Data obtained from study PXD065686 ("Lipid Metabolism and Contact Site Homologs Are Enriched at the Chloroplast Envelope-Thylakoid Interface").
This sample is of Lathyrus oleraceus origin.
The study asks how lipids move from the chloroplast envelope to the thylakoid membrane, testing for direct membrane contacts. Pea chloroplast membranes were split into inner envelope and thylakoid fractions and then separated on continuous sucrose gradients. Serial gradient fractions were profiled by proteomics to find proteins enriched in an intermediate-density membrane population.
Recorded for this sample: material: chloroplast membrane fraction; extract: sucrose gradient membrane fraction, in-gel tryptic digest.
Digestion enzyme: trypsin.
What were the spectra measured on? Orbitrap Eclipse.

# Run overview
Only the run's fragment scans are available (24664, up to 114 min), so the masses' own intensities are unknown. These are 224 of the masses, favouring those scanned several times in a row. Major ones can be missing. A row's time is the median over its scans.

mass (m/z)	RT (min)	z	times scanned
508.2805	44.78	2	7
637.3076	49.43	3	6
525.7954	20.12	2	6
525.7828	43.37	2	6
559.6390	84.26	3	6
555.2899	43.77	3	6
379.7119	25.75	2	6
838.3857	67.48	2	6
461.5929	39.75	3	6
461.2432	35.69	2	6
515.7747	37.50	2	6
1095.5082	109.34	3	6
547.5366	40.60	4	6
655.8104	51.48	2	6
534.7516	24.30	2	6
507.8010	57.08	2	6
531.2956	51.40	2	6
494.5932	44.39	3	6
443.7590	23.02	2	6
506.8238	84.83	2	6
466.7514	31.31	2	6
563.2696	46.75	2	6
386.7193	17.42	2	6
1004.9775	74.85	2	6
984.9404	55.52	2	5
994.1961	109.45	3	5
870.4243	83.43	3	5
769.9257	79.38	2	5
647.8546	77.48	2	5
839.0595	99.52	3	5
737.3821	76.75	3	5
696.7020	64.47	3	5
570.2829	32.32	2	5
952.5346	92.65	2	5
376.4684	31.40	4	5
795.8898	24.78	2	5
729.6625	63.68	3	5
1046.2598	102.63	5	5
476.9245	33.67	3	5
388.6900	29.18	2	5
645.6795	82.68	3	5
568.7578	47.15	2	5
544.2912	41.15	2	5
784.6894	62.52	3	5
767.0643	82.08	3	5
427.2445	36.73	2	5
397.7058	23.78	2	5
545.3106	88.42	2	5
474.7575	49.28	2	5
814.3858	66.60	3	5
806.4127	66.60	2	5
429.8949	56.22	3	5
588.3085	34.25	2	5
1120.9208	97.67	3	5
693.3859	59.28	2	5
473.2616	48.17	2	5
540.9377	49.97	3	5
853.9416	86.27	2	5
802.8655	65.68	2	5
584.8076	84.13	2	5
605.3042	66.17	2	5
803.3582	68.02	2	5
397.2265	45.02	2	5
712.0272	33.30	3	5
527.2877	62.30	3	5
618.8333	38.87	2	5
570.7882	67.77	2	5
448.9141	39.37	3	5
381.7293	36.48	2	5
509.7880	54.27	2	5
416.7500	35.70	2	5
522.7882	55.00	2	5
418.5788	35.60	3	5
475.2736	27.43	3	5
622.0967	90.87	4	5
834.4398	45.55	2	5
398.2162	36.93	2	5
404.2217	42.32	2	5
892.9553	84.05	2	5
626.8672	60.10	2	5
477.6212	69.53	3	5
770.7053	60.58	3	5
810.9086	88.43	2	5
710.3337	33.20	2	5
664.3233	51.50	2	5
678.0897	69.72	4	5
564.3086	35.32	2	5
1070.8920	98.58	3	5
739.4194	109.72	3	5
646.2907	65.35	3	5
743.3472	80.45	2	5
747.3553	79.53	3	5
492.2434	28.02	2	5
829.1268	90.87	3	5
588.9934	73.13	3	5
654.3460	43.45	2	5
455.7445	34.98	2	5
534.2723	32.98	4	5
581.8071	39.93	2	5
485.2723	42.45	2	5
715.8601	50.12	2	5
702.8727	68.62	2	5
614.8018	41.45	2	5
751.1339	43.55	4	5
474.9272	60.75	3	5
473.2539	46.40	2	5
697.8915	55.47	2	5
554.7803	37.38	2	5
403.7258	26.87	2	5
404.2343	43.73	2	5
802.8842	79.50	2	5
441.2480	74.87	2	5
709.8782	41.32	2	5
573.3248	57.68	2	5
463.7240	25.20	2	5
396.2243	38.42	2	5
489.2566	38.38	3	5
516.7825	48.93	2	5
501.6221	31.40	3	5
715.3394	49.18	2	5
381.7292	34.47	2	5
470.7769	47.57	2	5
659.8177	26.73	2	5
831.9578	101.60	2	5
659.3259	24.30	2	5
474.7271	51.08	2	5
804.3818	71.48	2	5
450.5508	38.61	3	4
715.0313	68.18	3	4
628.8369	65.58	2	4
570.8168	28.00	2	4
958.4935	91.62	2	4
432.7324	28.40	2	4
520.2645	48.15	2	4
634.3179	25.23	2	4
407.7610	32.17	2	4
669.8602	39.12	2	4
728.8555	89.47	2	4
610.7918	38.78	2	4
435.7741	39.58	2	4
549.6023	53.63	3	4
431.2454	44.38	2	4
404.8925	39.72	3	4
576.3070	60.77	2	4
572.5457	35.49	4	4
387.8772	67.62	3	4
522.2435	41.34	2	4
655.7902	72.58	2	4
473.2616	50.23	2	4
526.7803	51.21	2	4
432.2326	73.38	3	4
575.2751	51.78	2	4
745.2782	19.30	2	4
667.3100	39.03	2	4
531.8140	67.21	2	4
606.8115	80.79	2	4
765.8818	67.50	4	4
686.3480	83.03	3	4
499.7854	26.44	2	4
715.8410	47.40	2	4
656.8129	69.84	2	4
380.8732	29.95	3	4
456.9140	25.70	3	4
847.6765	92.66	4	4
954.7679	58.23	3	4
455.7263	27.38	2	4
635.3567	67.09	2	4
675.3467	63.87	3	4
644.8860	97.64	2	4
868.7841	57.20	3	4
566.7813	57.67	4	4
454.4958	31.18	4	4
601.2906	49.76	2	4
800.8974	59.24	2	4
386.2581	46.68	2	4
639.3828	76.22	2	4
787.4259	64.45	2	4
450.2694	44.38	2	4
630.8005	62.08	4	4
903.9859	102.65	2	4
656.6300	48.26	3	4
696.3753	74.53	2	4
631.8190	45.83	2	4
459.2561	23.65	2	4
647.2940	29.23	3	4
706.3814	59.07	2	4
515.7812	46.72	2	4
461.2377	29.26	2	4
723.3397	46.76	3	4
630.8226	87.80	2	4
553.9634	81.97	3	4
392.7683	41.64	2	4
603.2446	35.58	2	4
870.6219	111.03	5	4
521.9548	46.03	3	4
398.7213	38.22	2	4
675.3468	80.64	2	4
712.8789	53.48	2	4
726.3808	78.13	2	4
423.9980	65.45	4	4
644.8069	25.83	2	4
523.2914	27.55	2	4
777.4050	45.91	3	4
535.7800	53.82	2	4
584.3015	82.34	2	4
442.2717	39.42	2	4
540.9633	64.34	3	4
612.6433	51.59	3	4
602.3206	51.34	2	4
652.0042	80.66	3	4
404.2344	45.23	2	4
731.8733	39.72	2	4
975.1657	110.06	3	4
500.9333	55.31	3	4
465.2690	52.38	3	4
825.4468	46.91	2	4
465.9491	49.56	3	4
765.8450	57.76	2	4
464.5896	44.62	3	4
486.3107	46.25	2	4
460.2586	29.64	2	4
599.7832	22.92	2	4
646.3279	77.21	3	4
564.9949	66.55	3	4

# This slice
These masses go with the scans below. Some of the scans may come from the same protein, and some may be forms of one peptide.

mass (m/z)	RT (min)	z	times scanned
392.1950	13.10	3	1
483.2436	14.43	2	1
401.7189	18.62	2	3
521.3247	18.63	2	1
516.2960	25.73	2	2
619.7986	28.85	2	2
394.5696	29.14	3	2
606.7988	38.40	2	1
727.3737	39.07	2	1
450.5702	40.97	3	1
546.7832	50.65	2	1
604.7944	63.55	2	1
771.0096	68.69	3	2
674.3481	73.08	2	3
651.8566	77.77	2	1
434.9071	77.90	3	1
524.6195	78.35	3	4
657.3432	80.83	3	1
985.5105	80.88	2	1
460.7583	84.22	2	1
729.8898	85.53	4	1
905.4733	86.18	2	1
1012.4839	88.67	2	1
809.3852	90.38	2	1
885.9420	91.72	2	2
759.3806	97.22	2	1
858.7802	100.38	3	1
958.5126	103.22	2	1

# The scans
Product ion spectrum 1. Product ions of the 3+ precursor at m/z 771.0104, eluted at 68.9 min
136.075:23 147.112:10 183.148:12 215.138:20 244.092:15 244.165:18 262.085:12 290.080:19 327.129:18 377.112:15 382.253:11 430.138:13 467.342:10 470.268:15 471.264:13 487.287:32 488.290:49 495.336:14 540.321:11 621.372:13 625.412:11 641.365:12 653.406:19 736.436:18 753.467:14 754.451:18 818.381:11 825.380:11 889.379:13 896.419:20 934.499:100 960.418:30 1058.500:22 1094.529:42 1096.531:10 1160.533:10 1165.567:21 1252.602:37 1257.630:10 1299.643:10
Ion assignments: {"y1+": 147.112, "y7+": 889.379, "y8+": 960.418, "y10+": 1160.533, "b2+": 244.092, "y7-CH4SO+": 825.380, "y8-CH4SO+": 896.419, "y10-CH4SO+": 1096.531, "b3-H2O+": 327.129, "Y immonium": 136.075}
Top hit: NETVGAETDAYSIADM(ox)M(ox)AYVK 0.90
From: ATP-dependent Clp protease proteolytic subunit (KIW84_065795, A0A9D5AAQ2)

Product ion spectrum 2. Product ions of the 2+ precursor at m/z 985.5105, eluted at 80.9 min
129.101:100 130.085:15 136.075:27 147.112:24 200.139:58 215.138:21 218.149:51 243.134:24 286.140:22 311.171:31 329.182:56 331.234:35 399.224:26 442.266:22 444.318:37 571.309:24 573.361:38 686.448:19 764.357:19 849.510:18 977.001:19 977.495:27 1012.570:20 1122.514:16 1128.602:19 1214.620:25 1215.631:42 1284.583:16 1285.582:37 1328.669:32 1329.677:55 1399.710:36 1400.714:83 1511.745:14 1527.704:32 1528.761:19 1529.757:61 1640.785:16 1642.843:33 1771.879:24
Ion assignments: {"y1+": 147.112, "y2+": 218.149, "y3+": 331.234, "y4+": 444.318, "y5+": 573.361, "y6+": 686.448, "y7+": 849.510, "y8+": 1012.570, "y10+": 1214.620, "y11+": 1328.669, "y12+": 1399.710, "y13+": 1528.761, "b2+": 200.139, "b3+": 329.182, "b4+": 442.266, "b5+": 571.309, "b11+": 1284.583, "y1-H2O+": 129.101, "y1-NH3+": 130.085, "b3-H2O+": 311.171, "precursor-NH3++": 977.001, "internal EL-CO": 215.138, "internal EL": 243.134, "Y immonium": 136.075, "precursor-NH3++ isotope": 977.495}
Top hit: AKELEANSDYYIELLAK 0.99
From: ATP-dependent Clp protease proteolytic subunit (KIW84_065795, A0A9D5AAQ2)

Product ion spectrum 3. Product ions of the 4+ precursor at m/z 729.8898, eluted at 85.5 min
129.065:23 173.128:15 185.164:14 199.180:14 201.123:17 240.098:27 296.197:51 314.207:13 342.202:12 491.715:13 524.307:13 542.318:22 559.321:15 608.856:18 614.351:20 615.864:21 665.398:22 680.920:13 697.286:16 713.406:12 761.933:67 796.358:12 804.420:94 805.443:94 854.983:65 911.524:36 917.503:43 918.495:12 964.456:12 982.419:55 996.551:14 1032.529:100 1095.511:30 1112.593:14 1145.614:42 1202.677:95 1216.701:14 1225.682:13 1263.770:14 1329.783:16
Ion assignments: {"y5+": 614.351, "y6+": 713.406, "y9+": 1112.593, "y10+": 1225.682, "y13++": 761.933, "y14++": 805.443, "y15++": 854.983, "y16++": 911.524, "b5+": 697.286, "b6+": 796.358, "b8+": 982.419, "b8++": 491.715, "b9+": 1095.511, "internal VLE": 342.202}
Top hit: M(ox)KEEYVEGILVSPTVLENRVPEQLK 0.90
From: Plastid-lipid-associated protein 13 (KIW84_062793, A0A9D4W5Y0)
Looks chimeric with: LSLLDIGNNSLTAK (2+, m/z 729.91): b2+ 201.123, b3+ 314.207, b5+ 542.318, y8+ 804.420, y9+ 917.503, y10+ 1032.529, y11+ 1145.614

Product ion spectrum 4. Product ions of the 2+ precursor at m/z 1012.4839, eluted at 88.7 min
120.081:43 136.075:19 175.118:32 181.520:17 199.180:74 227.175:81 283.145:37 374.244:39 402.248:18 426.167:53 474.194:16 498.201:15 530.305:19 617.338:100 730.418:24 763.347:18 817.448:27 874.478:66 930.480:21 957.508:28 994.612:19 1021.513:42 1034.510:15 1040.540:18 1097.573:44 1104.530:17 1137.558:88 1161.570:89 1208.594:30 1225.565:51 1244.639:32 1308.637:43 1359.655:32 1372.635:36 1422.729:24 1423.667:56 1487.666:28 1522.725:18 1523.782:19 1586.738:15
Ion assignments: {"y1+": 175.118, "y3+": 402.248, "y4+": 530.305, "y5+": 617.338, "y6+": 730.418, "y7+": 817.448, "y8+": 874.478, "y9+": 1021.513, "y11+": 1225.565, "y12+": 1372.635, "y13+": 1487.666, "b2+": 227.175, "b3+": 374.244, "y9-CH4SO+": 957.508, "y11-CH4SO+": 1161.570, "y12-CH4SO+": 1308.637, "y13-CH4SO+": 1423.667, "y14-CH4SO+": 1586.738, "a2+": 199.180, "internal FYD": 426.167, "F immonium": 120.081, "Y immonium": 136.075}
Top hit: LIFYDFGM(ox)M(ox)GSISQNIR 0.99
From: Protein ACTIVITY OF BC1 COMPLEX KINASE 8 (KIW84_071400, A0A9D4VIQ1)

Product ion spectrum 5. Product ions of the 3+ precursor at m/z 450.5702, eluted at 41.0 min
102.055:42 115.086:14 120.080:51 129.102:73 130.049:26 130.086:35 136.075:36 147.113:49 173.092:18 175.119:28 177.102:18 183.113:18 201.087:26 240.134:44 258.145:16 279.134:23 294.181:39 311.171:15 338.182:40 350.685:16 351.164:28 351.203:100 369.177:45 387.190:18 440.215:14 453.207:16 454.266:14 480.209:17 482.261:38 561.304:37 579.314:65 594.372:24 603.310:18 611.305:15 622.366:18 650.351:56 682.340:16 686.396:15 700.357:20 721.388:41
Ion assignments: {"y1+": 147.113, "y2+": 294.181, "y3+": 351.203, "y5+": 579.314, "y6+": 650.351, "y7+": 721.388, "y9++": 482.261, "b2+": 258.145, "b3+": 387.190, "b6+": 700.357, "y1-H2O+": 129.102, "y1-NH3+": 130.086, "y5-H2O+": 561.304, "b2-H2O+": 240.134, "b3-H2O+": 369.177, "b5-H2O+": 611.305, "b6-H2O+": 682.340, "a1+": 102.055, "internal EA-CO": 173.092, "internal EA": 201.087, "F immonium": 120.080}
Top hit: EKELEAAEVGFK 0.99
From: Protein ACTIVITY OF BC1 COMPLEX KINASE 8 (KIW84_071400, A0A9D4VIQ1)

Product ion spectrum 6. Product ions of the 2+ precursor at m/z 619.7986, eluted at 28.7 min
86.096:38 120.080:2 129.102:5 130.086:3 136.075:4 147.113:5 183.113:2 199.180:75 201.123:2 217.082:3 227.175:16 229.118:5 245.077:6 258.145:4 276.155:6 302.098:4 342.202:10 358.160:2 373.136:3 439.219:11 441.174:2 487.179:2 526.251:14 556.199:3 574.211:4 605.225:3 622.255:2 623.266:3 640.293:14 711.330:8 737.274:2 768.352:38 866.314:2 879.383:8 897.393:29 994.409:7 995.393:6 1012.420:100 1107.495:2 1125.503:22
Ion assignments: {"y1+": 147.113, "y2+": 276.155, "y3+": 439.219, "y4+": 526.251, "y5+": 640.293, "y6+": 711.330, "y7+": 768.352, "y8+": 897.393, "y9+": 1012.420, "y10+": 1125.503, "b2+": 227.175, "b3+": 342.202, "y1-H2O+": 129.102, "y1-NH3+": 130.086, "y2-H2O+": 258.145, "y5-NH3+": 623.266, "y8-H2O+": 879.383, "y9-H2O+": 994.409, "y9-NH3+": 995.393, "y10-H2O+": 1107.495, "a2+": 199.180, "internal LD-CO": 201.123, "internal DE-CO": 217.082, "internal LD": 229.118, "internal DE": 245.077, "internal DEG": 302.098, "internal LDE": 358.160, "internal DEGA": 373.136, "L/I immonium": 86.096, "Y immonium": 136.075}
Top hit: ILDEGANSYEK 0.99
From: ATP-dependent Clp protease proteolytic subunit (KIW84_065795, A0A9D5AAQ2)

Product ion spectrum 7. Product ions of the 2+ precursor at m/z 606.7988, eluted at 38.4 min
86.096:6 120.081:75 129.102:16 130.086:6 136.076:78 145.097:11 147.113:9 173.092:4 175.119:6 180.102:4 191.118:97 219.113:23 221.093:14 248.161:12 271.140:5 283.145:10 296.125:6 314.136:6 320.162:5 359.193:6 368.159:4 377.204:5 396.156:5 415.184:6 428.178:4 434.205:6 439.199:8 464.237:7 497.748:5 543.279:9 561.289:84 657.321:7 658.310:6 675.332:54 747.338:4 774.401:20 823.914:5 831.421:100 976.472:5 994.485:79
Ion assignments: {"y1+": 147.113, "y2+": 248.161, "y3+": 377.204, "y4+": 464.237, "y5+": 561.289, "y6+": 675.332, "y7+": 774.401, "y8+": 831.421, "y9+": 994.485, "y9++": 497.748, "b2+": 219.113, "b4+": 439.199, "y1-H2O+": 129.102, "y1-NH3+": 130.086, "y3-H2O+": 359.193, "y5-H2O+": 543.279, "y6-H2O+": 657.321, "y6-NH3+": 658.310, "y9-H2O+": 976.472, "a2+": 191.118, "internal YG": 221.093, "internal GVN": 271.140, "internal PSE-H2O": 296.125, "internal PSE": 314.136, "internal YGV": 320.162, "internal FYG": 368.159, "internal PSET": 415.184, "internal NPSE": 428.178, "internal YGVN": 434.205, "F immonium": 120.081, "Y immonium": 136.076}
Top hit: AFYGVNPSETK 0.99
From: Allene oxide synthase (aos, Q3LI85)

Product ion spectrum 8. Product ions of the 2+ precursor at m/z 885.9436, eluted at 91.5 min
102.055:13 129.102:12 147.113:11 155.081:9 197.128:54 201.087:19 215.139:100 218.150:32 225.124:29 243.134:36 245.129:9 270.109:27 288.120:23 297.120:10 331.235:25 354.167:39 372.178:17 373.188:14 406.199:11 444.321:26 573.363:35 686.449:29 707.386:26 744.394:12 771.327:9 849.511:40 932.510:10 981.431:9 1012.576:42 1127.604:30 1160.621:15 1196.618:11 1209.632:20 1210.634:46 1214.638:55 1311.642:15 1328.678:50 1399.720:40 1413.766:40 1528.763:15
Against scan 2, the neutral mass is about 199.13 Da lighter. Shared peaks include scan 2's y5+, y6+, y7+, y8+, y10+, y11+, y12+ and y13+. Shifted by that mass: scan 2's b4+ to 243.134 (b2+ here), b5+ to 372.178 (b3+ here).
Ion assignments: {"y1+": 147.113, "y2+": 218.150, "y3+": 331.235, "y4+": 444.321, "y5+": 573.363, "y6+": 686.449, "y7+": 849.511, "y8+": 1012.576, "y9+": 1127.604, "y10+": 1214.638, "y11+": 1328.678, "y12+": 1399.720, "y13+": 1528.763, "b2+": 243.134, "b3+": 372.178, "y1-H2O+": 129.102, "y10-H2O+": 1196.618, "y11-NH3+": 1311.642, "b2-H2O+": 225.124, "b3-H2O+": 354.167, "a1+": 102.055, "a2+": 215.139, "internal EA": 201.087, "internal YIE": 406.199}
Top hit: ELEANSDYYIELLAK 0.99
From: ATP-dependent Clp protease proteolytic subunit (KIW84_065795, A0A9D5AAQ2)

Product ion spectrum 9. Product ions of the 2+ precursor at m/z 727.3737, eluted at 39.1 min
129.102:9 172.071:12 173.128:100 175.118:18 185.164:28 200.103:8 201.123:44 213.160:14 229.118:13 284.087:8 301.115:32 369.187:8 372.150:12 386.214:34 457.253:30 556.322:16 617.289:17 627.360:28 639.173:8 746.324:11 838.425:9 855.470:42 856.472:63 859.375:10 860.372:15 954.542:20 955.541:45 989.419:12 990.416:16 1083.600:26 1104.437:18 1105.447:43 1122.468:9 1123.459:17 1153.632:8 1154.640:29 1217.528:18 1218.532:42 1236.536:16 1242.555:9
Ion assignments: {"y1+": 175.118, "y4+": 386.214, "y5+": 457.253, "y6+": 556.322, "y7+": 627.360, "y9+": 855.470, "y10+": 954.542, "y12+": 1153.632, "b2+": 172.071, "b3+": 301.115, "b4+": 372.150, "y4-NH3+": 369.187, "b3-NH3+": 284.087}
Top hit: NGEAQVEVAVAPGGR 0.99
From: Protein ACTIVITY OF BC1 COMPLEX KINASE 8 (KIW84_071400, A0A9D4VIQ1)

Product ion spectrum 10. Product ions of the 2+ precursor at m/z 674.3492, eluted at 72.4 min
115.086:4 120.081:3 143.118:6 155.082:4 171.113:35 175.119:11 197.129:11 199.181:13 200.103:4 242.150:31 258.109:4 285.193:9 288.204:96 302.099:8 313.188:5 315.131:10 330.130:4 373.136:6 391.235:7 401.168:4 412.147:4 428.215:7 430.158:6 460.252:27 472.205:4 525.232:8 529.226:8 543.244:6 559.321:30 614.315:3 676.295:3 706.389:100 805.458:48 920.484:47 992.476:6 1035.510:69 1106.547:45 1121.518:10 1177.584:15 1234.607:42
Ion assignments: {"y1+": 175.119, "y2+": 288.204, "y4+": 460.252, "y5+": 559.321, "y6+": 706.389, "y7+": 805.458, "y8+": 920.484, "y9+": 1035.510, "y10+": 1106.547, "y11+": 1177.584, "y12+": 1234.607, "b2+": 171.113, "b3+": 242.150, "b4+": 313.188, "b5+": 428.215, "b6+": 543.244, "b6-H2O+": 525.232, "a2+": 143.118, "a4+": 285.193, "internal GAA": 200.103, "internal AAD": 258.109, "internal ADD": 302.099, "internal GAAD": 315.131, "internal DDV": 330.130, "internal AADD": 373.136, "internal ADDV": 401.168, "F immonium": 120.081}
Top hit: IGAADDVFVGDIR 0.99
From: NAD(P)-binding domain-containing protein (KIW84_034442, A0A9D4Y402)

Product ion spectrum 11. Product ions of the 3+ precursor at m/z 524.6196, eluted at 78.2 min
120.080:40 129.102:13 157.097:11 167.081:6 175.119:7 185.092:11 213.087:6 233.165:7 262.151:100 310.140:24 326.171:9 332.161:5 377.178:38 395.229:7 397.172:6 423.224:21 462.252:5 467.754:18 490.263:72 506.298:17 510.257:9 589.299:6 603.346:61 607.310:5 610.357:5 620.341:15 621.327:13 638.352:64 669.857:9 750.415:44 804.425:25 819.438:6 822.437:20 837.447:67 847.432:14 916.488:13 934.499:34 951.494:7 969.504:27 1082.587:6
Ion assignments: {"y1+": 175.119, "y2+": 262.151, "y3+": 377.178, "y4+": 490.263, "y5+": 603.346, "y6+": 750.415, "y7+": 837.447, "y8+": 934.499, "y8++": 467.754, "b3++": 157.097, "b6+": 638.352, "b8+": 822.437, "b9+": 969.504, "b10+": 1082.587, "y7-H2O+": 819.438, "y8-H2O+": 916.488, "y12-H2O++": 669.857, "b6-H2O+": 620.341, "b6-NH3+": 621.327, "b8-H2O+": 804.425, "b9-H2O+": 951.494, "a6+": 610.357, "internal SP-H2O": 167.081, "internal SP": 185.092, "internal PD": 213.087, "internal PPD": 310.140, "internal PDL": 326.171, "internal PSF": 332.161, "internal SPPD": 397.172, "internal PPDL": 423.224, "internal PDLPS": 510.257, "internal PPDLPS": 607.310, "F immonium": 120.080}
Top hit: KSPPDLPSFLLDSR 0.99
From: ATP-dependent Clp protease proteolytic subunit (KIW84_065795, A0A9D5AAQ2)

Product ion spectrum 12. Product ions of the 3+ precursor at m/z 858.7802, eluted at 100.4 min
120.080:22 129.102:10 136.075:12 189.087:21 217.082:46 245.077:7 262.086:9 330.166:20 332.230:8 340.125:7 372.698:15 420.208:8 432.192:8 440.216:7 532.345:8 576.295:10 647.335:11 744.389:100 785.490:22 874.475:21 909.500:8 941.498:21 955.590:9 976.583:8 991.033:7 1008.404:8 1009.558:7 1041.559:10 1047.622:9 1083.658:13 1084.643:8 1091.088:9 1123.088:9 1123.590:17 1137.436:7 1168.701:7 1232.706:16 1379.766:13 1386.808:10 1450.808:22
Ion assignments: {"y3+": 332.230, "y5+": 532.345, "y9+": 976.583, "y10+": 1047.622, "y12+": 1232.706, "y13+": 1379.766, "y14+": 1450.808, "y18++": 941.498, "y19++": 991.033, "y20++": 1041.559, "y21++": 1123.088, "b2+": 217.082, "b3+": 330.166, "y1-H2O+": 129.102, "y12-CH4SO+": 1168.701, "y14-CH4SO+": 1386.808, "y18-CH4SO++": 909.500, "y20-CH4SO++": 1009.558, "y21-CH4SO++": 1091.088, "a2+": 189.087, "internal NM(ox)": 262.086, "internal VNM(ox)A": 432.192, "F immonium": 120.080, "Y immonium": 136.075, "y21++ isotope": 1123.590}
Top hit: SEIYTVNM(ox)AVAFGQAAM(ox)LLSLGKK 0.99
From: ATP-dependent Clp protease proteolytic subunit (KIW84_065795, A0A9D5AAQ2)

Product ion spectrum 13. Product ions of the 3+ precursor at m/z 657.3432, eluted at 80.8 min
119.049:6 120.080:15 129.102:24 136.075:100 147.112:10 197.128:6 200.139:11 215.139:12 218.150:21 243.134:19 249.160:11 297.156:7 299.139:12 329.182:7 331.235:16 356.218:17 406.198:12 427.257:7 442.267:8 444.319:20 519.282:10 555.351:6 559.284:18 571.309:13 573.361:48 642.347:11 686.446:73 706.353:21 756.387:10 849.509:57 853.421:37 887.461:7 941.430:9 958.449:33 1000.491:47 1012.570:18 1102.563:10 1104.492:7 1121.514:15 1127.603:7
Same neutral mass as scan 2, in a different charge state and at about the same time. The peaks in common include scan 2's y1+, y2+, y3+, y4+, y5+, y6+, y7+ and y8+.
Ion assignments: {"y1+": 147.112, "y2+": 218.150, "y3+": 331.235, "y4+": 444.319, "y5+": 573.361, "y6+": 686.446, "y7+": 849.509, "y8+": 1012.570, "y9+": 1127.603, "b2+": 200.139, "b3+": 329.182, "b4+": 442.267, "b5+": 571.309, "b6+": 642.347, "b7+": 756.387, "b9+": 958.449, "b10+": 1121.514, "y1-H2O+": 129.102, "y5-H2O+": 555.351, "b9-NH3+": 941.430, "b10-NH3+": 1104.492, "internal EL-CO": 215.139, "internal EL": 243.134, "internal IEL": 356.218, "internal YIE": 406.198, "internal ELLA": 427.257, "internal YIEL": 519.282, "Y immonium": 136.075}
Top hit: AKELEANSDYYIELLAK 0.99
From: ATP-dependent Clp protease proteolytic subunit (KIW84_065795, A0A9D5AAQ2)
Looks chimeric with: GASVFFFPEGTR (2+, m/z 657.83): y5+ 559.284, y6+ 706.353, b8+ 853.421, y8+ 1000.491

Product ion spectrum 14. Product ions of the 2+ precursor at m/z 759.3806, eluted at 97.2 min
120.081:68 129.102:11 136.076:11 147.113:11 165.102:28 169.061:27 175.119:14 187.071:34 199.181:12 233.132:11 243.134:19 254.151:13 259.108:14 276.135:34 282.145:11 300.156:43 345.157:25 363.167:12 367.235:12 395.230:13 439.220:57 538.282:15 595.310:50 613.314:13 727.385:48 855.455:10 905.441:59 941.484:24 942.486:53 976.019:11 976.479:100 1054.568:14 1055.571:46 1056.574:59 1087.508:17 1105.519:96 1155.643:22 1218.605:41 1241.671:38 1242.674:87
Ion assignments: {"y1+": 147.113, "y3+": 439.220, "y4+": 538.282, "y5+": 595.310, "y7+": 905.441, "y8+": 976.479, "y9+": 1105.519, "y10+": 1218.605, "b2+": 187.071, "b3+": 300.156, "b6+": 613.314, "y1-H2O+": 129.102, "y9-H2O+": 1087.508, "b2-H2O+": 169.061, "b3-H2O+": 282.145, "b4-H2O+": 395.230, "internal LE": 243.134, "F immonium": 120.081, "Y immonium": 136.076}
Top hit: EGLLEAFYGVYEK 0.99
From: Protein ACTIVITY OF BC1 COMPLEX KINASE 8 (KIW84_071400, A0A9D4VIQ1)

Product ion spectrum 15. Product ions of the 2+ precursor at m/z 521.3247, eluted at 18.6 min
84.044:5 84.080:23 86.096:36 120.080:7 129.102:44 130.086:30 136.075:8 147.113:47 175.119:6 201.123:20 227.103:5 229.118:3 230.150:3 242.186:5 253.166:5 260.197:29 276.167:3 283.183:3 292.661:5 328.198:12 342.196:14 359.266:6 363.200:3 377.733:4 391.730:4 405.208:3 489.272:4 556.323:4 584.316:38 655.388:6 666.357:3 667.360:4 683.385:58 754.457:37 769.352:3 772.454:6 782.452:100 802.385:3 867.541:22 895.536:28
Ion assignments: {"y1+": 147.113, "y2+": 260.197, "y3+": 359.266, "y7+": 772.454, "b5+": 584.316, "b5++": 292.661, "b6+": 683.385, "b6++": 342.196, "b7+": 782.452, "b7++": 391.730, "b8+": 895.536, "y1-H2O+": 129.102, "y1-NH3+": 130.086, "y2-H2O+": 242.186, "b2-NH3+": 253.166, "b6-NH3+": 666.357, "a5+": 556.323, "a6+": 655.388, "a7+": 754.457, "a8+": 867.541, "internal EV-CO": 201.123, "internal EV": 229.118, "E-H2O immonium": 84.044, "K-NH3 immonium": 84.080, "L/I immonium": 86.096}
Top hit: LRGQEVVIK 0.99
From: Protein ACTIVITY OF BC1 COMPLEX KINASE 8 (KIW84_071400, A0A9D4VIQ1)

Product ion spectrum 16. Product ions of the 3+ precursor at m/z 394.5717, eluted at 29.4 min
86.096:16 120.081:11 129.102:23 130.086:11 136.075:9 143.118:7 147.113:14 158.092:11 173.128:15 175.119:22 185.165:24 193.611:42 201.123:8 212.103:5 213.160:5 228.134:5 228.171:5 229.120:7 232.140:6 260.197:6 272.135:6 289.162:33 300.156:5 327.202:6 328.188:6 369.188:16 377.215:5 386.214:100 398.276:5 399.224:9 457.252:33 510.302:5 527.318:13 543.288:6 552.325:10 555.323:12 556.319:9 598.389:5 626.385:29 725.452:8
Ion assignments: {"y1+": 175.119, "y2+": 232.140, "y3+": 289.162, "y4+": 386.214, "y4++": 193.611, "y5+": 457.252, "y6+": 556.319, "b2+": 228.171, "b6+": 626.385, "b7+": 725.452, "y1-NH3+": 158.092, "y3-NH3+": 272.135, "y4-NH3+": 369.188, "a6+": 598.389, "internal VE-CO": 201.123, "internal PGG": 212.103, "internal VE": 229.120, "internal EVA": 300.156, "internal VEV": 328.188, "internal VEVA": 399.224}
Top hit: VKVEVAVAPGGR 0.98
From: a variant or close relative of Protein ACTIVITY OF BC1 COMPLEX KINASE 8 (KIW84_071400, A0A9D4VIQ1)

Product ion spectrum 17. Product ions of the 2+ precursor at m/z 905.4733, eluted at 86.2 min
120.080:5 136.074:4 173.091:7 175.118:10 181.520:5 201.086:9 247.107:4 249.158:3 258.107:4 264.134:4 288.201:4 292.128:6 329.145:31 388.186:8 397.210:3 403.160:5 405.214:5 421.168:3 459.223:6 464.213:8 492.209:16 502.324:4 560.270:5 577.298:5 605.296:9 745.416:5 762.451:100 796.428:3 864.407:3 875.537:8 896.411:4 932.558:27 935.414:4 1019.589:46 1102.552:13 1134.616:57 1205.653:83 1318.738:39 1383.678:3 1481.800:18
Ion assignments: {"y1+": 175.118, "y2+": 288.201, "y6+": 762.451, "y7+": 875.537, "y8+": 932.558, "y9+": 1019.589, "y10+": 1134.616, "y11+": 1205.653, "y12+": 1318.738, "y13+": 1481.800, "b2+": 201.086, "b3+": 329.145, "b4+": 492.209, "b5+": 605.296, "b9+": 935.414, "y14-H2O++": 796.428, "a2+": 173.091, "a4+": 464.213, "a5+": 577.298, "internal EQ": 258.107, "internal QY-CO": 264.134, "internal QY": 292.128, "internal QYL": 405.214, "Y immonium": 136.074}
Top hit: AEQYLADSGIPYTIIR 0.70; alternatively AEQYLADSGLPYTIIR 0.30
These differ only by I and L, which have the same mass.
From: NAD(P)-binding domain-containing protein (KIW84_034442, A0A9D4Y402)

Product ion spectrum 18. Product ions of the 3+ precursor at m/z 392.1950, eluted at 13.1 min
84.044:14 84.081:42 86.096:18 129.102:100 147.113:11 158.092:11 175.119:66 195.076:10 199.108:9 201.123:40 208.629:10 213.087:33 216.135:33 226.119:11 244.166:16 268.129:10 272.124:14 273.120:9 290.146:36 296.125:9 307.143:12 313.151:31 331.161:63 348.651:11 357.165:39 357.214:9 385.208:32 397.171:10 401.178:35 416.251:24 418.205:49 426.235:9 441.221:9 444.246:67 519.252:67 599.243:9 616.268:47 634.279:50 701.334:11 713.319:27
Ion assignments: {"y1+": 175.119, "y2+": 290.146, "y3+": 418.205, "y4+": 519.252, "y5+": 634.279, "b2+": 216.135, "b3+": 331.161, "b4+": 444.246, "y1-NH3+": 158.092, "y2-NH3+": 273.120, "y3-NH3+": 401.178, "y5-H2O+": 616.268, "y6-H2O+": 713.319, "y6-H2O++": 357.165, "b2-NH3+": 199.108, "b3-H2O+": 313.151, "b4-H2O+": 426.235, "a4+": 416.251, "internal PD": 213.087, "internal KDI": 357.214, "Q-NH3 immonium": 84.044, "K-NH3 immonium": 84.081, "L/I immonium": 86.096}
Top hit: SKDIPDTQDR 0.99
From: Transmembrane protein (KIW84_034580, A0A9D5B4J9)

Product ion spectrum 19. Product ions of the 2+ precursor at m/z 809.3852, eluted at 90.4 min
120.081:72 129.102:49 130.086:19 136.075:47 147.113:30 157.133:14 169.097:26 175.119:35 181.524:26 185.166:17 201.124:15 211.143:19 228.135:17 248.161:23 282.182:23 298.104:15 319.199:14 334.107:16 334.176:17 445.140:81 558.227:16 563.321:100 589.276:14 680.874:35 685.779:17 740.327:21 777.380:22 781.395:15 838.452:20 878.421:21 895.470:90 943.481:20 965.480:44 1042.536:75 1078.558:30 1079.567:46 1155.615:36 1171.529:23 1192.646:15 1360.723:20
Ion assignments: {"y1+": 147.113, "y2+": 248.161, "y3+": 319.199, "y5+": 563.321, "y7+": 838.452, "y8+": 895.470, "y9+": 1042.536, "y10+": 1155.615, "y1-H2O+": 129.102, "y1-NH3+": 130.086, "b3-H2O+": 298.104, "b4-H2O+": 445.140, "b5-H2O+": 558.227, "internal GEM(ox)": 334.107, "F immonium": 120.081}
Top hit: EGEM(ox)LFGFQPFATK 0.99
From: Allene oxide synthase (aos, Q3LI85)

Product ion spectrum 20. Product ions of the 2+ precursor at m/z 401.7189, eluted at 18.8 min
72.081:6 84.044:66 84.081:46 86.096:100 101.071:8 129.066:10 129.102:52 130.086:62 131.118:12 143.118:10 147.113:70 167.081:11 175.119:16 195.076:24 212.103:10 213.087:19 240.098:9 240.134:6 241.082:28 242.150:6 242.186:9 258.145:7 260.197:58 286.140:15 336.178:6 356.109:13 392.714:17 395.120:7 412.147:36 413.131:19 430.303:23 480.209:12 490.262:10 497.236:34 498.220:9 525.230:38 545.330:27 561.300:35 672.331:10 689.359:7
Ion assignments: {"y1+": 147.113, "y2+": 260.197, "y4+": 430.303, "y5+": 545.330, "y1-H2O+": 129.102, "y1-NH3+": 130.086, "y2-H2O+": 242.186, "b2-H2O+": 240.098, "b2-NH3+": 241.082, "b3-NH3+": 356.109, "b4-H2O+": 412.147, "b4-NH3+": 413.131, "b5-H2O+": 525.230, "a1+": 101.071, "precursor-H2O++": 392.714, "internal DGI": 286.140, "E-H2O immonium": 84.044, "K-NH3 immonium": 84.081, "L/I immonium": 86.096}
Top hit: QEDGILK 0.99
From: Large ribosomal subunit protein uL6c (KIW84_012907, A0A9D5GXB0)

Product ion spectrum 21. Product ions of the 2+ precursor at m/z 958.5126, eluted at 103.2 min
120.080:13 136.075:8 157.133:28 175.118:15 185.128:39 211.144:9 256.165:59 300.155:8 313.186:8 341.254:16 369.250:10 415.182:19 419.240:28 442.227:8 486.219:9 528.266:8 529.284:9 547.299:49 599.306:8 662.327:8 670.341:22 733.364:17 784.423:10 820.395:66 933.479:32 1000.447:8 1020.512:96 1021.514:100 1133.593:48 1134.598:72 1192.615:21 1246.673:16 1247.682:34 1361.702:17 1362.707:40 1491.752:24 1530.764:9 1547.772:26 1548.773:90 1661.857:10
Ion assignments: {"y1+": 175.118, "y3+": 419.240, "y4+": 547.299, "y5+": 662.327, "y6+": 733.364, "y7+": 820.395, "y8+": 933.479, "y9+": 1020.512, "y10+": 1133.593, "y11+": 1246.673, "y12+": 1361.702, "y14+": 1547.772, "b2+": 185.128, "b3+": 256.165, "b4+": 369.250, "b7+": 670.341, "y4-H2O+": 529.284, "a2+": 157.133, "a4+": 341.254, "internal IGE": 300.155, "internal AAIG": 313.186, "internal IGED": 415.182, "F immonium": 120.080, "y9+ isotope": 1021.514}
Top hit: LAAIGEDLLSISADQPFR 0.99
From: a variant or close relative of Protein ACTIVITY OF BC1 COMPLEX KINASE 8 (KIW84_071400, A0A9D4VIQ1)

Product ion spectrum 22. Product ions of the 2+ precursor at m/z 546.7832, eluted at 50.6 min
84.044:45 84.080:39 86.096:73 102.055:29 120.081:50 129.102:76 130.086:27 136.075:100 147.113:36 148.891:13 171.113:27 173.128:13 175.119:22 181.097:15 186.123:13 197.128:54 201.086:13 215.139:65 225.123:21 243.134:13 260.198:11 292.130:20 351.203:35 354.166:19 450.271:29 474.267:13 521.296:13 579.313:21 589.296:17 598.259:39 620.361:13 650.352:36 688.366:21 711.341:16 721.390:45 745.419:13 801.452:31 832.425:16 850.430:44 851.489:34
Against scan 5, the neutral mass is about 257.14 Da lighter. Shared peaks include that scan's y1+, y3+, y5+, y6+ and y7+.
Ion assignments: {"y1+": 147.113, "y3+": 351.203, "y4+": 450.271, "y5+": 579.313, "y6+": 650.352, "y7+": 721.390, "y8+": 850.430, "b2+": 243.134, "y1-H2O+": 129.102, "y1-NH3+": 130.086, "y8-H2O+": 832.425, "b2-H2O+": 225.123, "b3-H2O+": 354.166, "a1+": 102.055, "a2+": 215.139, "internal EA": 201.086, "E-H2O immonium": 84.044, "K-NH3 immonium": 84.080, "L/I immonium": 86.096, "F immonium": 120.081}
Top hit: ELEAAEVGFK 0.99
From: Protein ACTIVITY OF BC1 COMPLEX KINASE 8 (KIW84_071400, A0A9D4VIQ1)

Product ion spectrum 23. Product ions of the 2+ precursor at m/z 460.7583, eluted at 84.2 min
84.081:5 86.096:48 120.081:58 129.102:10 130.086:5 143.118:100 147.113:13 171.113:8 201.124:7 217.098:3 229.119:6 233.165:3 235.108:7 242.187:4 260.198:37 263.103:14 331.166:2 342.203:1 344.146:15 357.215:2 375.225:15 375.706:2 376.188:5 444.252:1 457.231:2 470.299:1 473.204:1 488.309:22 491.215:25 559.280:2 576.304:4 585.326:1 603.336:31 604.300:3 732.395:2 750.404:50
Ion assignments: {"y1+": 147.113, "y2+": 260.198, "y3+": 375.225, "y4+": 488.309, "y5+": 603.336, "y6+": 750.404, "y6++": 375.706, "b2+": 171.113, "y1-H2O+": 129.102, "y1-NH3+": 130.086, "y2-H2O+": 242.187, "y3-H2O+": 357.215, "y4-H2O+": 470.299, "y5-H2O+": 585.326, "y6-H2O+": 732.395, "a2+": 143.118, "internal DI-CO": 201.124, "internal DI": 229.119, "internal FD-CO": 235.108, "internal FD": 263.103, "internal IDL": 342.203, "internal DID": 344.146, "internal LFD": 376.188, "internal DIDL": 457.231, "internal FDID": 491.215, "K-NH3 immonium": 84.081, "L/I immonium": 86.096, "F immonium": 120.081}
Top hit: GLFDIDLK 0.99
From: Protein ACTIVITY OF BC1 COMPLEX KINASE 8 (KIW84_071400, A0A9D4VIQ1)

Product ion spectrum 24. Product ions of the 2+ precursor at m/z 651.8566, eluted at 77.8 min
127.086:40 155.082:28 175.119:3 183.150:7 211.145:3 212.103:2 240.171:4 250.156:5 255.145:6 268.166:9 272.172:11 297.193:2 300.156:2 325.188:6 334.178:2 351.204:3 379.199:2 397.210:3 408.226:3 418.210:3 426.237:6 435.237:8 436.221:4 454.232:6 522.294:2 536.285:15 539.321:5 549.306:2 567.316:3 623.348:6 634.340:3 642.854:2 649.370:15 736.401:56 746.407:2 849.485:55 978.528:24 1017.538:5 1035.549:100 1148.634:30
Ion assignments: {"y1+": 175.119, "y2+": 272.172, "y3+": 435.237, "y4+": 536.285, "y5+": 649.370, "y6+": 736.401, "y7+": 849.485, "y8+": 978.528, "y9+": 1035.549, "y10+": 1148.634, "y11++": 623.348, "b2+": 155.082, "b3+": 268.166, "b4+": 325.188, "b5+": 454.232, "b6+": 567.316, "y2-NH3+": 255.145, "y3-NH3+": 418.210, "y9-H2O+": 1017.538, "b3-H2O+": 250.156, "b5-H2O+": 436.221, "b6-H2O+": 549.306, "a2+": 127.086, "a3+": 240.171, "a4+": 297.193, "a5+": 426.237, "a6+": 539.321, "precursor-H2O++": 642.854, "internal PL-CO": 183.150, "internal PL": 211.145, "internal LGE": 300.156, "internal PLGE": 397.210}
Top hit: GPLGELSLTYPR 0.99
From: Large ribosomal subunit protein uL6c (KIW84_012907, A0A9D5GXB0)

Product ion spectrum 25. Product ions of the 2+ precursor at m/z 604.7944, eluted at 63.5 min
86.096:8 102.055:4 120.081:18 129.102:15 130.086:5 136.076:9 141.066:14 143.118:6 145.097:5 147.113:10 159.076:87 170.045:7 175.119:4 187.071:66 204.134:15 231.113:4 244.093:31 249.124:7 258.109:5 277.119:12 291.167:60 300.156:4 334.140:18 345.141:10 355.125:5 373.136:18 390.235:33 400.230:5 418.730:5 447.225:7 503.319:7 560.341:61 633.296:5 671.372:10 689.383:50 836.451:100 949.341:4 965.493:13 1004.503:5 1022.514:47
Ion assignments: {"y1+": 147.113, "y2+": 204.134, "y3+": 291.167, "y4+": 390.235, "y5+": 503.319, "y6+": 560.341, "y7+": 689.383, "y8+": 836.451, "y8++": 418.730, "y9+": 965.493, "y10+": 1022.514, "b2+": 187.071, "b3+": 244.093, "b4+": 373.136, "y1-H2O+": 129.102, "y1-NH3+": 130.086, "y7-H2O+": 671.372, "y10-H2O+": 1004.503, "b4-H2O+": 355.125, "a2+": 159.076, "a4+": 345.141, "internal EF-CO": 249.124, "internal AGE": 258.109, "internal EF": 277.119, "internal EGL": 300.156, "internal GEF": 334.140, "internal FEGL": 447.225, "L/I immonium": 86.096, "E immonium": 102.055, "F immonium": 120.081}
Top hit: DAGEFEGLVSGK 0.99
From: Plastid-lipid-associated protein 13 (KIW84_062793, A0A9D4W5Y0)

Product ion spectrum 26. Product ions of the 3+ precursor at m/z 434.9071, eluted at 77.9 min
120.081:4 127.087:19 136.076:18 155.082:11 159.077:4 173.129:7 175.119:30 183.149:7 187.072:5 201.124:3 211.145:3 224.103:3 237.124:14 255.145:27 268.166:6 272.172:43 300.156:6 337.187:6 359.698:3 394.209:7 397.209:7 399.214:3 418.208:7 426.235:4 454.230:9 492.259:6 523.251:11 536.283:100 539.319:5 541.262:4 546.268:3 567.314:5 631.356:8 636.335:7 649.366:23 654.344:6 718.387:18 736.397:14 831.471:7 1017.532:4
The same neutral mass as scan 24, in a different charge state and at about the same time. Recurring here: scan 24's b3+, b5+, b6+, y1+, y2+, y4+, y5+ and y6+.
Ion assignments: {"y1+": 175.119, "y2+": 272.172, "y4+": 536.283, "y5+": 649.366, "y6+": 736.397, "b2+": 155.082, "b3+": 268.166, "b5+": 454.230, "b6+": 567.314, "b7+": 654.344, "y2-NH3+": 255.145, "y3-NH3+": 418.208, "y5-H2O+": 631.356, "y6-H2O+": 718.387, "y6-H2O++": 359.698, "y7-H2O+": 831.471, "y9-H2O+": 1017.532, "b7-H2O+": 636.335, "a2+": 127.087, "a5+": 426.235, "a6+": 539.319, "internal GE-CO": 159.077, "internal LS-CO": 173.129, "internal PL-CO": 183.149, "internal GE": 187.072, "internal LS": 201.124, "internal PL": 211.145, "internal LGE": 300.156, "internal PLGE": 397.209, "Y immonium": 136.076}
Top hit: GPLGELSLTYPR 0.99
From: Large ribosomal subunit protein uL6c (KIW84_012907, A0A9D5GXB0)

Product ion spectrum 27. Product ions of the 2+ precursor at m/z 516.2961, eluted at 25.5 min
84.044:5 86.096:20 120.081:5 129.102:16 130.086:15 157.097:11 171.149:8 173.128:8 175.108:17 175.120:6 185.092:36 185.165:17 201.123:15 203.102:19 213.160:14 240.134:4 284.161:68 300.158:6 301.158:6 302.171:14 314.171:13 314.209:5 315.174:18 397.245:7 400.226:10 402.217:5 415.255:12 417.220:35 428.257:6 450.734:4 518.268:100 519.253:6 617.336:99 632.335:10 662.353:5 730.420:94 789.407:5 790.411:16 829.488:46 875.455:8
Ion assignments: {"y1+": 175.120, "y5+": 417.220, "y6+": 518.268, "y7+": 617.336, "y8+": 730.420, "y9+": 829.488, "b2+": 203.102, "b3+": 302.171, "b4+": 415.255, "b2-H2O+": 185.092, "b3-H2O+": 284.161, "b4-H2O+": 397.245, "a2+": 175.108, "internal TV-CO": 173.128, "internal VL-CO": 185.165, "internal TV": 201.123, "internal VL": 213.160, "internal TVL": 314.209, "L/I immonium": 86.096}
Top hit: TTVLVTGAGGR 0.99
From: NAD(P)-binding domain-containing protein (KIW84_034442, A0A9D4Y402)

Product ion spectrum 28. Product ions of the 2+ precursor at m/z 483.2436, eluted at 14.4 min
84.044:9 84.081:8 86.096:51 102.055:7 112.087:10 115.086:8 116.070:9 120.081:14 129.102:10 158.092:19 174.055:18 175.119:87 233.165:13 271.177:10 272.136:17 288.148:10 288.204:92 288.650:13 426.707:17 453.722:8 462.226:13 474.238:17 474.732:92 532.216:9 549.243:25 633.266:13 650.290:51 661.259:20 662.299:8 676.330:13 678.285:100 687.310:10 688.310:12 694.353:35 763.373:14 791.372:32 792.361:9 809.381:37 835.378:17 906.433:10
Ion assignments: {"y1+": 175.119, "y2+": 288.204, "y5+": 694.353, "y6+": 809.381, "b2+": 272.136, "b4+": 549.243, "b5+": 678.285, "b6+": 791.372, "y1-NH3+": 158.092, "y2-NH3+": 271.177, "y6-NH3+": 792.361, "b4-NH3+": 532.216, "b5-NH3+": 661.259, "a5+": 650.290, "a6+": 763.373, "precursor-H2O++": 474.238, "precursor-NH3++": 474.732, "E-H2O immonium": 84.044, "L/I immonium": 86.096, "E immonium": 102.055, "R-NH3 immonium": 112.087}
Top hit: RDYNELR 0.99
From: ATP-dependent Clp protease proteolytic subunit (KIW84_065795, A0A9D5AAQ2)

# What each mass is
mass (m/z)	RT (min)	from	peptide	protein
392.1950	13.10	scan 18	SKDIPDTQDR	Transmembrane protein (A0A9D5B4J9)
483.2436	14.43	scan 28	RDYNELR	ATP-dependent Clp protease proteolytic subunit (A0A9D5AAQ2)
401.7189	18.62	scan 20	QEDGILK	Large ribosomal subunit protein uL6c (A0A9D5GXB0)
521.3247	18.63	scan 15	LRGQEVVIK	Protein ACTIVITY OF BC1 COMPLEX KINASE 8 (A0A9D4VIQ1)
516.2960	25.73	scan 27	TTVLVTGAGGR	NAD(P)-binding domain-containing protein (A0A9D4Y402)
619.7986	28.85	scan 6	ILDEGANSYEK	ATP-dependent Clp protease proteolytic subunit (A0A9D5AAQ2)
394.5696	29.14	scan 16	VKVEVAVAPGGR	a variant or close relative of Protein ACTIVITY OF BC1 COMPLEX KINASE 8 (A0A9D4VIQ1)
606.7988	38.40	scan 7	AFYGVNPSETK	aos
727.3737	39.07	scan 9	NGEAQVEVAVAPGGR	Protein ACTIVITY OF BC1 COMPLEX KINASE 8 (A0A9D4VIQ1)
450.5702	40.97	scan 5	EKELEAAEVGFK	Protein ACTIVITY OF BC1 COMPLEX KINASE 8 (A0A9D4VIQ1)
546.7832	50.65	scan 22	ELEAAEVGFK	Protein ACTIVITY OF BC1 COMPLEX KINASE 8 (A0A9D4VIQ1)
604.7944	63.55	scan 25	DAGEFEGLVSGK	Plastid-lipid-associated protein 13 (A0A9D4W5Y0)
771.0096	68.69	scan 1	NETVGAETDAYSIADM(ox)M(ox)AYVK	ATP-dependent Clp protease proteolytic subunit (A0A9D5AAQ2)
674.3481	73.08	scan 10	IGAADDVFVGDIR	NAD(P)-binding domain-containing protein (A0A9D4Y402)
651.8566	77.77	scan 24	GPLGELSLTYPR	Large ribosomal subunit protein uL6c (A0A9D5GXB0)
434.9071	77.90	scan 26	GPLGELSLTYPR	Large ribosomal subunit protein uL6c (A0A9D5GXB0)
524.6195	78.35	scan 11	KSPPDLPSFLLDSR	ATP-dependent Clp protease proteolytic subunit (A0A9D5AAQ2)
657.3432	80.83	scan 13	AKELEANSDYYIELLAK	ATP-dependent Clp protease proteolytic subunit (A0A9D5AAQ2)
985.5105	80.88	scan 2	AKELEANSDYYIELLAK	ATP-dependent Clp protease proteolytic subunit (A0A9D5AAQ2)
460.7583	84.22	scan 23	GLFDIDLK	Protein ACTIVITY OF BC1 COMPLEX KINASE 8 (A0A9D4VIQ1)
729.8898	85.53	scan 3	M(ox)KEEYVEGILVSPTVLENRVPEQLK	Plastid-lipid-associated protein 13 (A0A9D4W5Y0)
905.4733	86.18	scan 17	AEQYLADSGIPYTIIR (I or L uncertain)	NAD(P)-binding domain-containing protein (A0A9D4Y402)
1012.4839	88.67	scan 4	LIFYDFGM(ox)M(ox)GSISQNIR	Protein ACTIVITY OF BC1 COMPLEX KINASE 8 (A0A9D4VIQ1)
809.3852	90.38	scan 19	EGEM(ox)LFGFQPFATK	aos
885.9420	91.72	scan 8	ELEANSDYYIELLAK	ATP-dependent Clp protease proteolytic subunit (A0A9D5AAQ2)
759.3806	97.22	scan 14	EGLLEAFYGVYEK	Protein ACTIVITY OF BC1 COMPLEX KINASE 8 (A0A9D4VIQ1)
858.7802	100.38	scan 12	SEIYTVNM(ox)AVAFGQAAM(ox)LLSLGKK	ATP-dependent Clp protease proteolytic subunit (A0A9D5AAQ2)
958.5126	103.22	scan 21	LAAIGEDLLSISADQPFR	a variant or close relative of Protein ACTIVITY OF BC1 COMPLEX KINASE 8 (A0A9D4VIQ1)

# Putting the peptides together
- Scans 1, 2, 6, 8, 11, 12, 13 and 28: 7 peptides of ATP-dependent Clp protease proteolytic subunit (KIW84_065795, A0A9D5AAQ2). These scans cover residues 147-160, 206-250, 282-298 and 331-348 of its 368 residues.
- Scans 3 and 25: 2 peptides of Plastid-lipid-associated protein 13 (KIW84_062793, A0A9D4W5Y0). These scans cover residues 80-91 and 197-221 of its 299 residues.
- Scans 4, 5, 9, 14, 15, 16, 21, 22 and 23: 9 peptides of Protein ACTIVITY OF BC1 COMPLEX KINASE 8 (KIW84_071400, A0A9D4VIQ1) or of its close relatives.
- Scans 7 and 19: 2 peptides of Allene oxide synthase (aos, Q3LI85). These scans cover residues 88-98 and 277-290 of its 340 residues.
- Scans 10, 17 and 27: 3 peptides of NAD(P)-binding domain-containing protein (KIW84_034442, A0A9D4Y402). These scans cover residues 81-91, 122-134 and 234-249 of its 329 residues.
- Scans 20, 24 and 26: 2 peptides of Large ribosomal subunit protein uL6c (KIW84_012907, A0A9D5GXB0). These scans cover residues 94-105 and 112-118 of its 247 residues.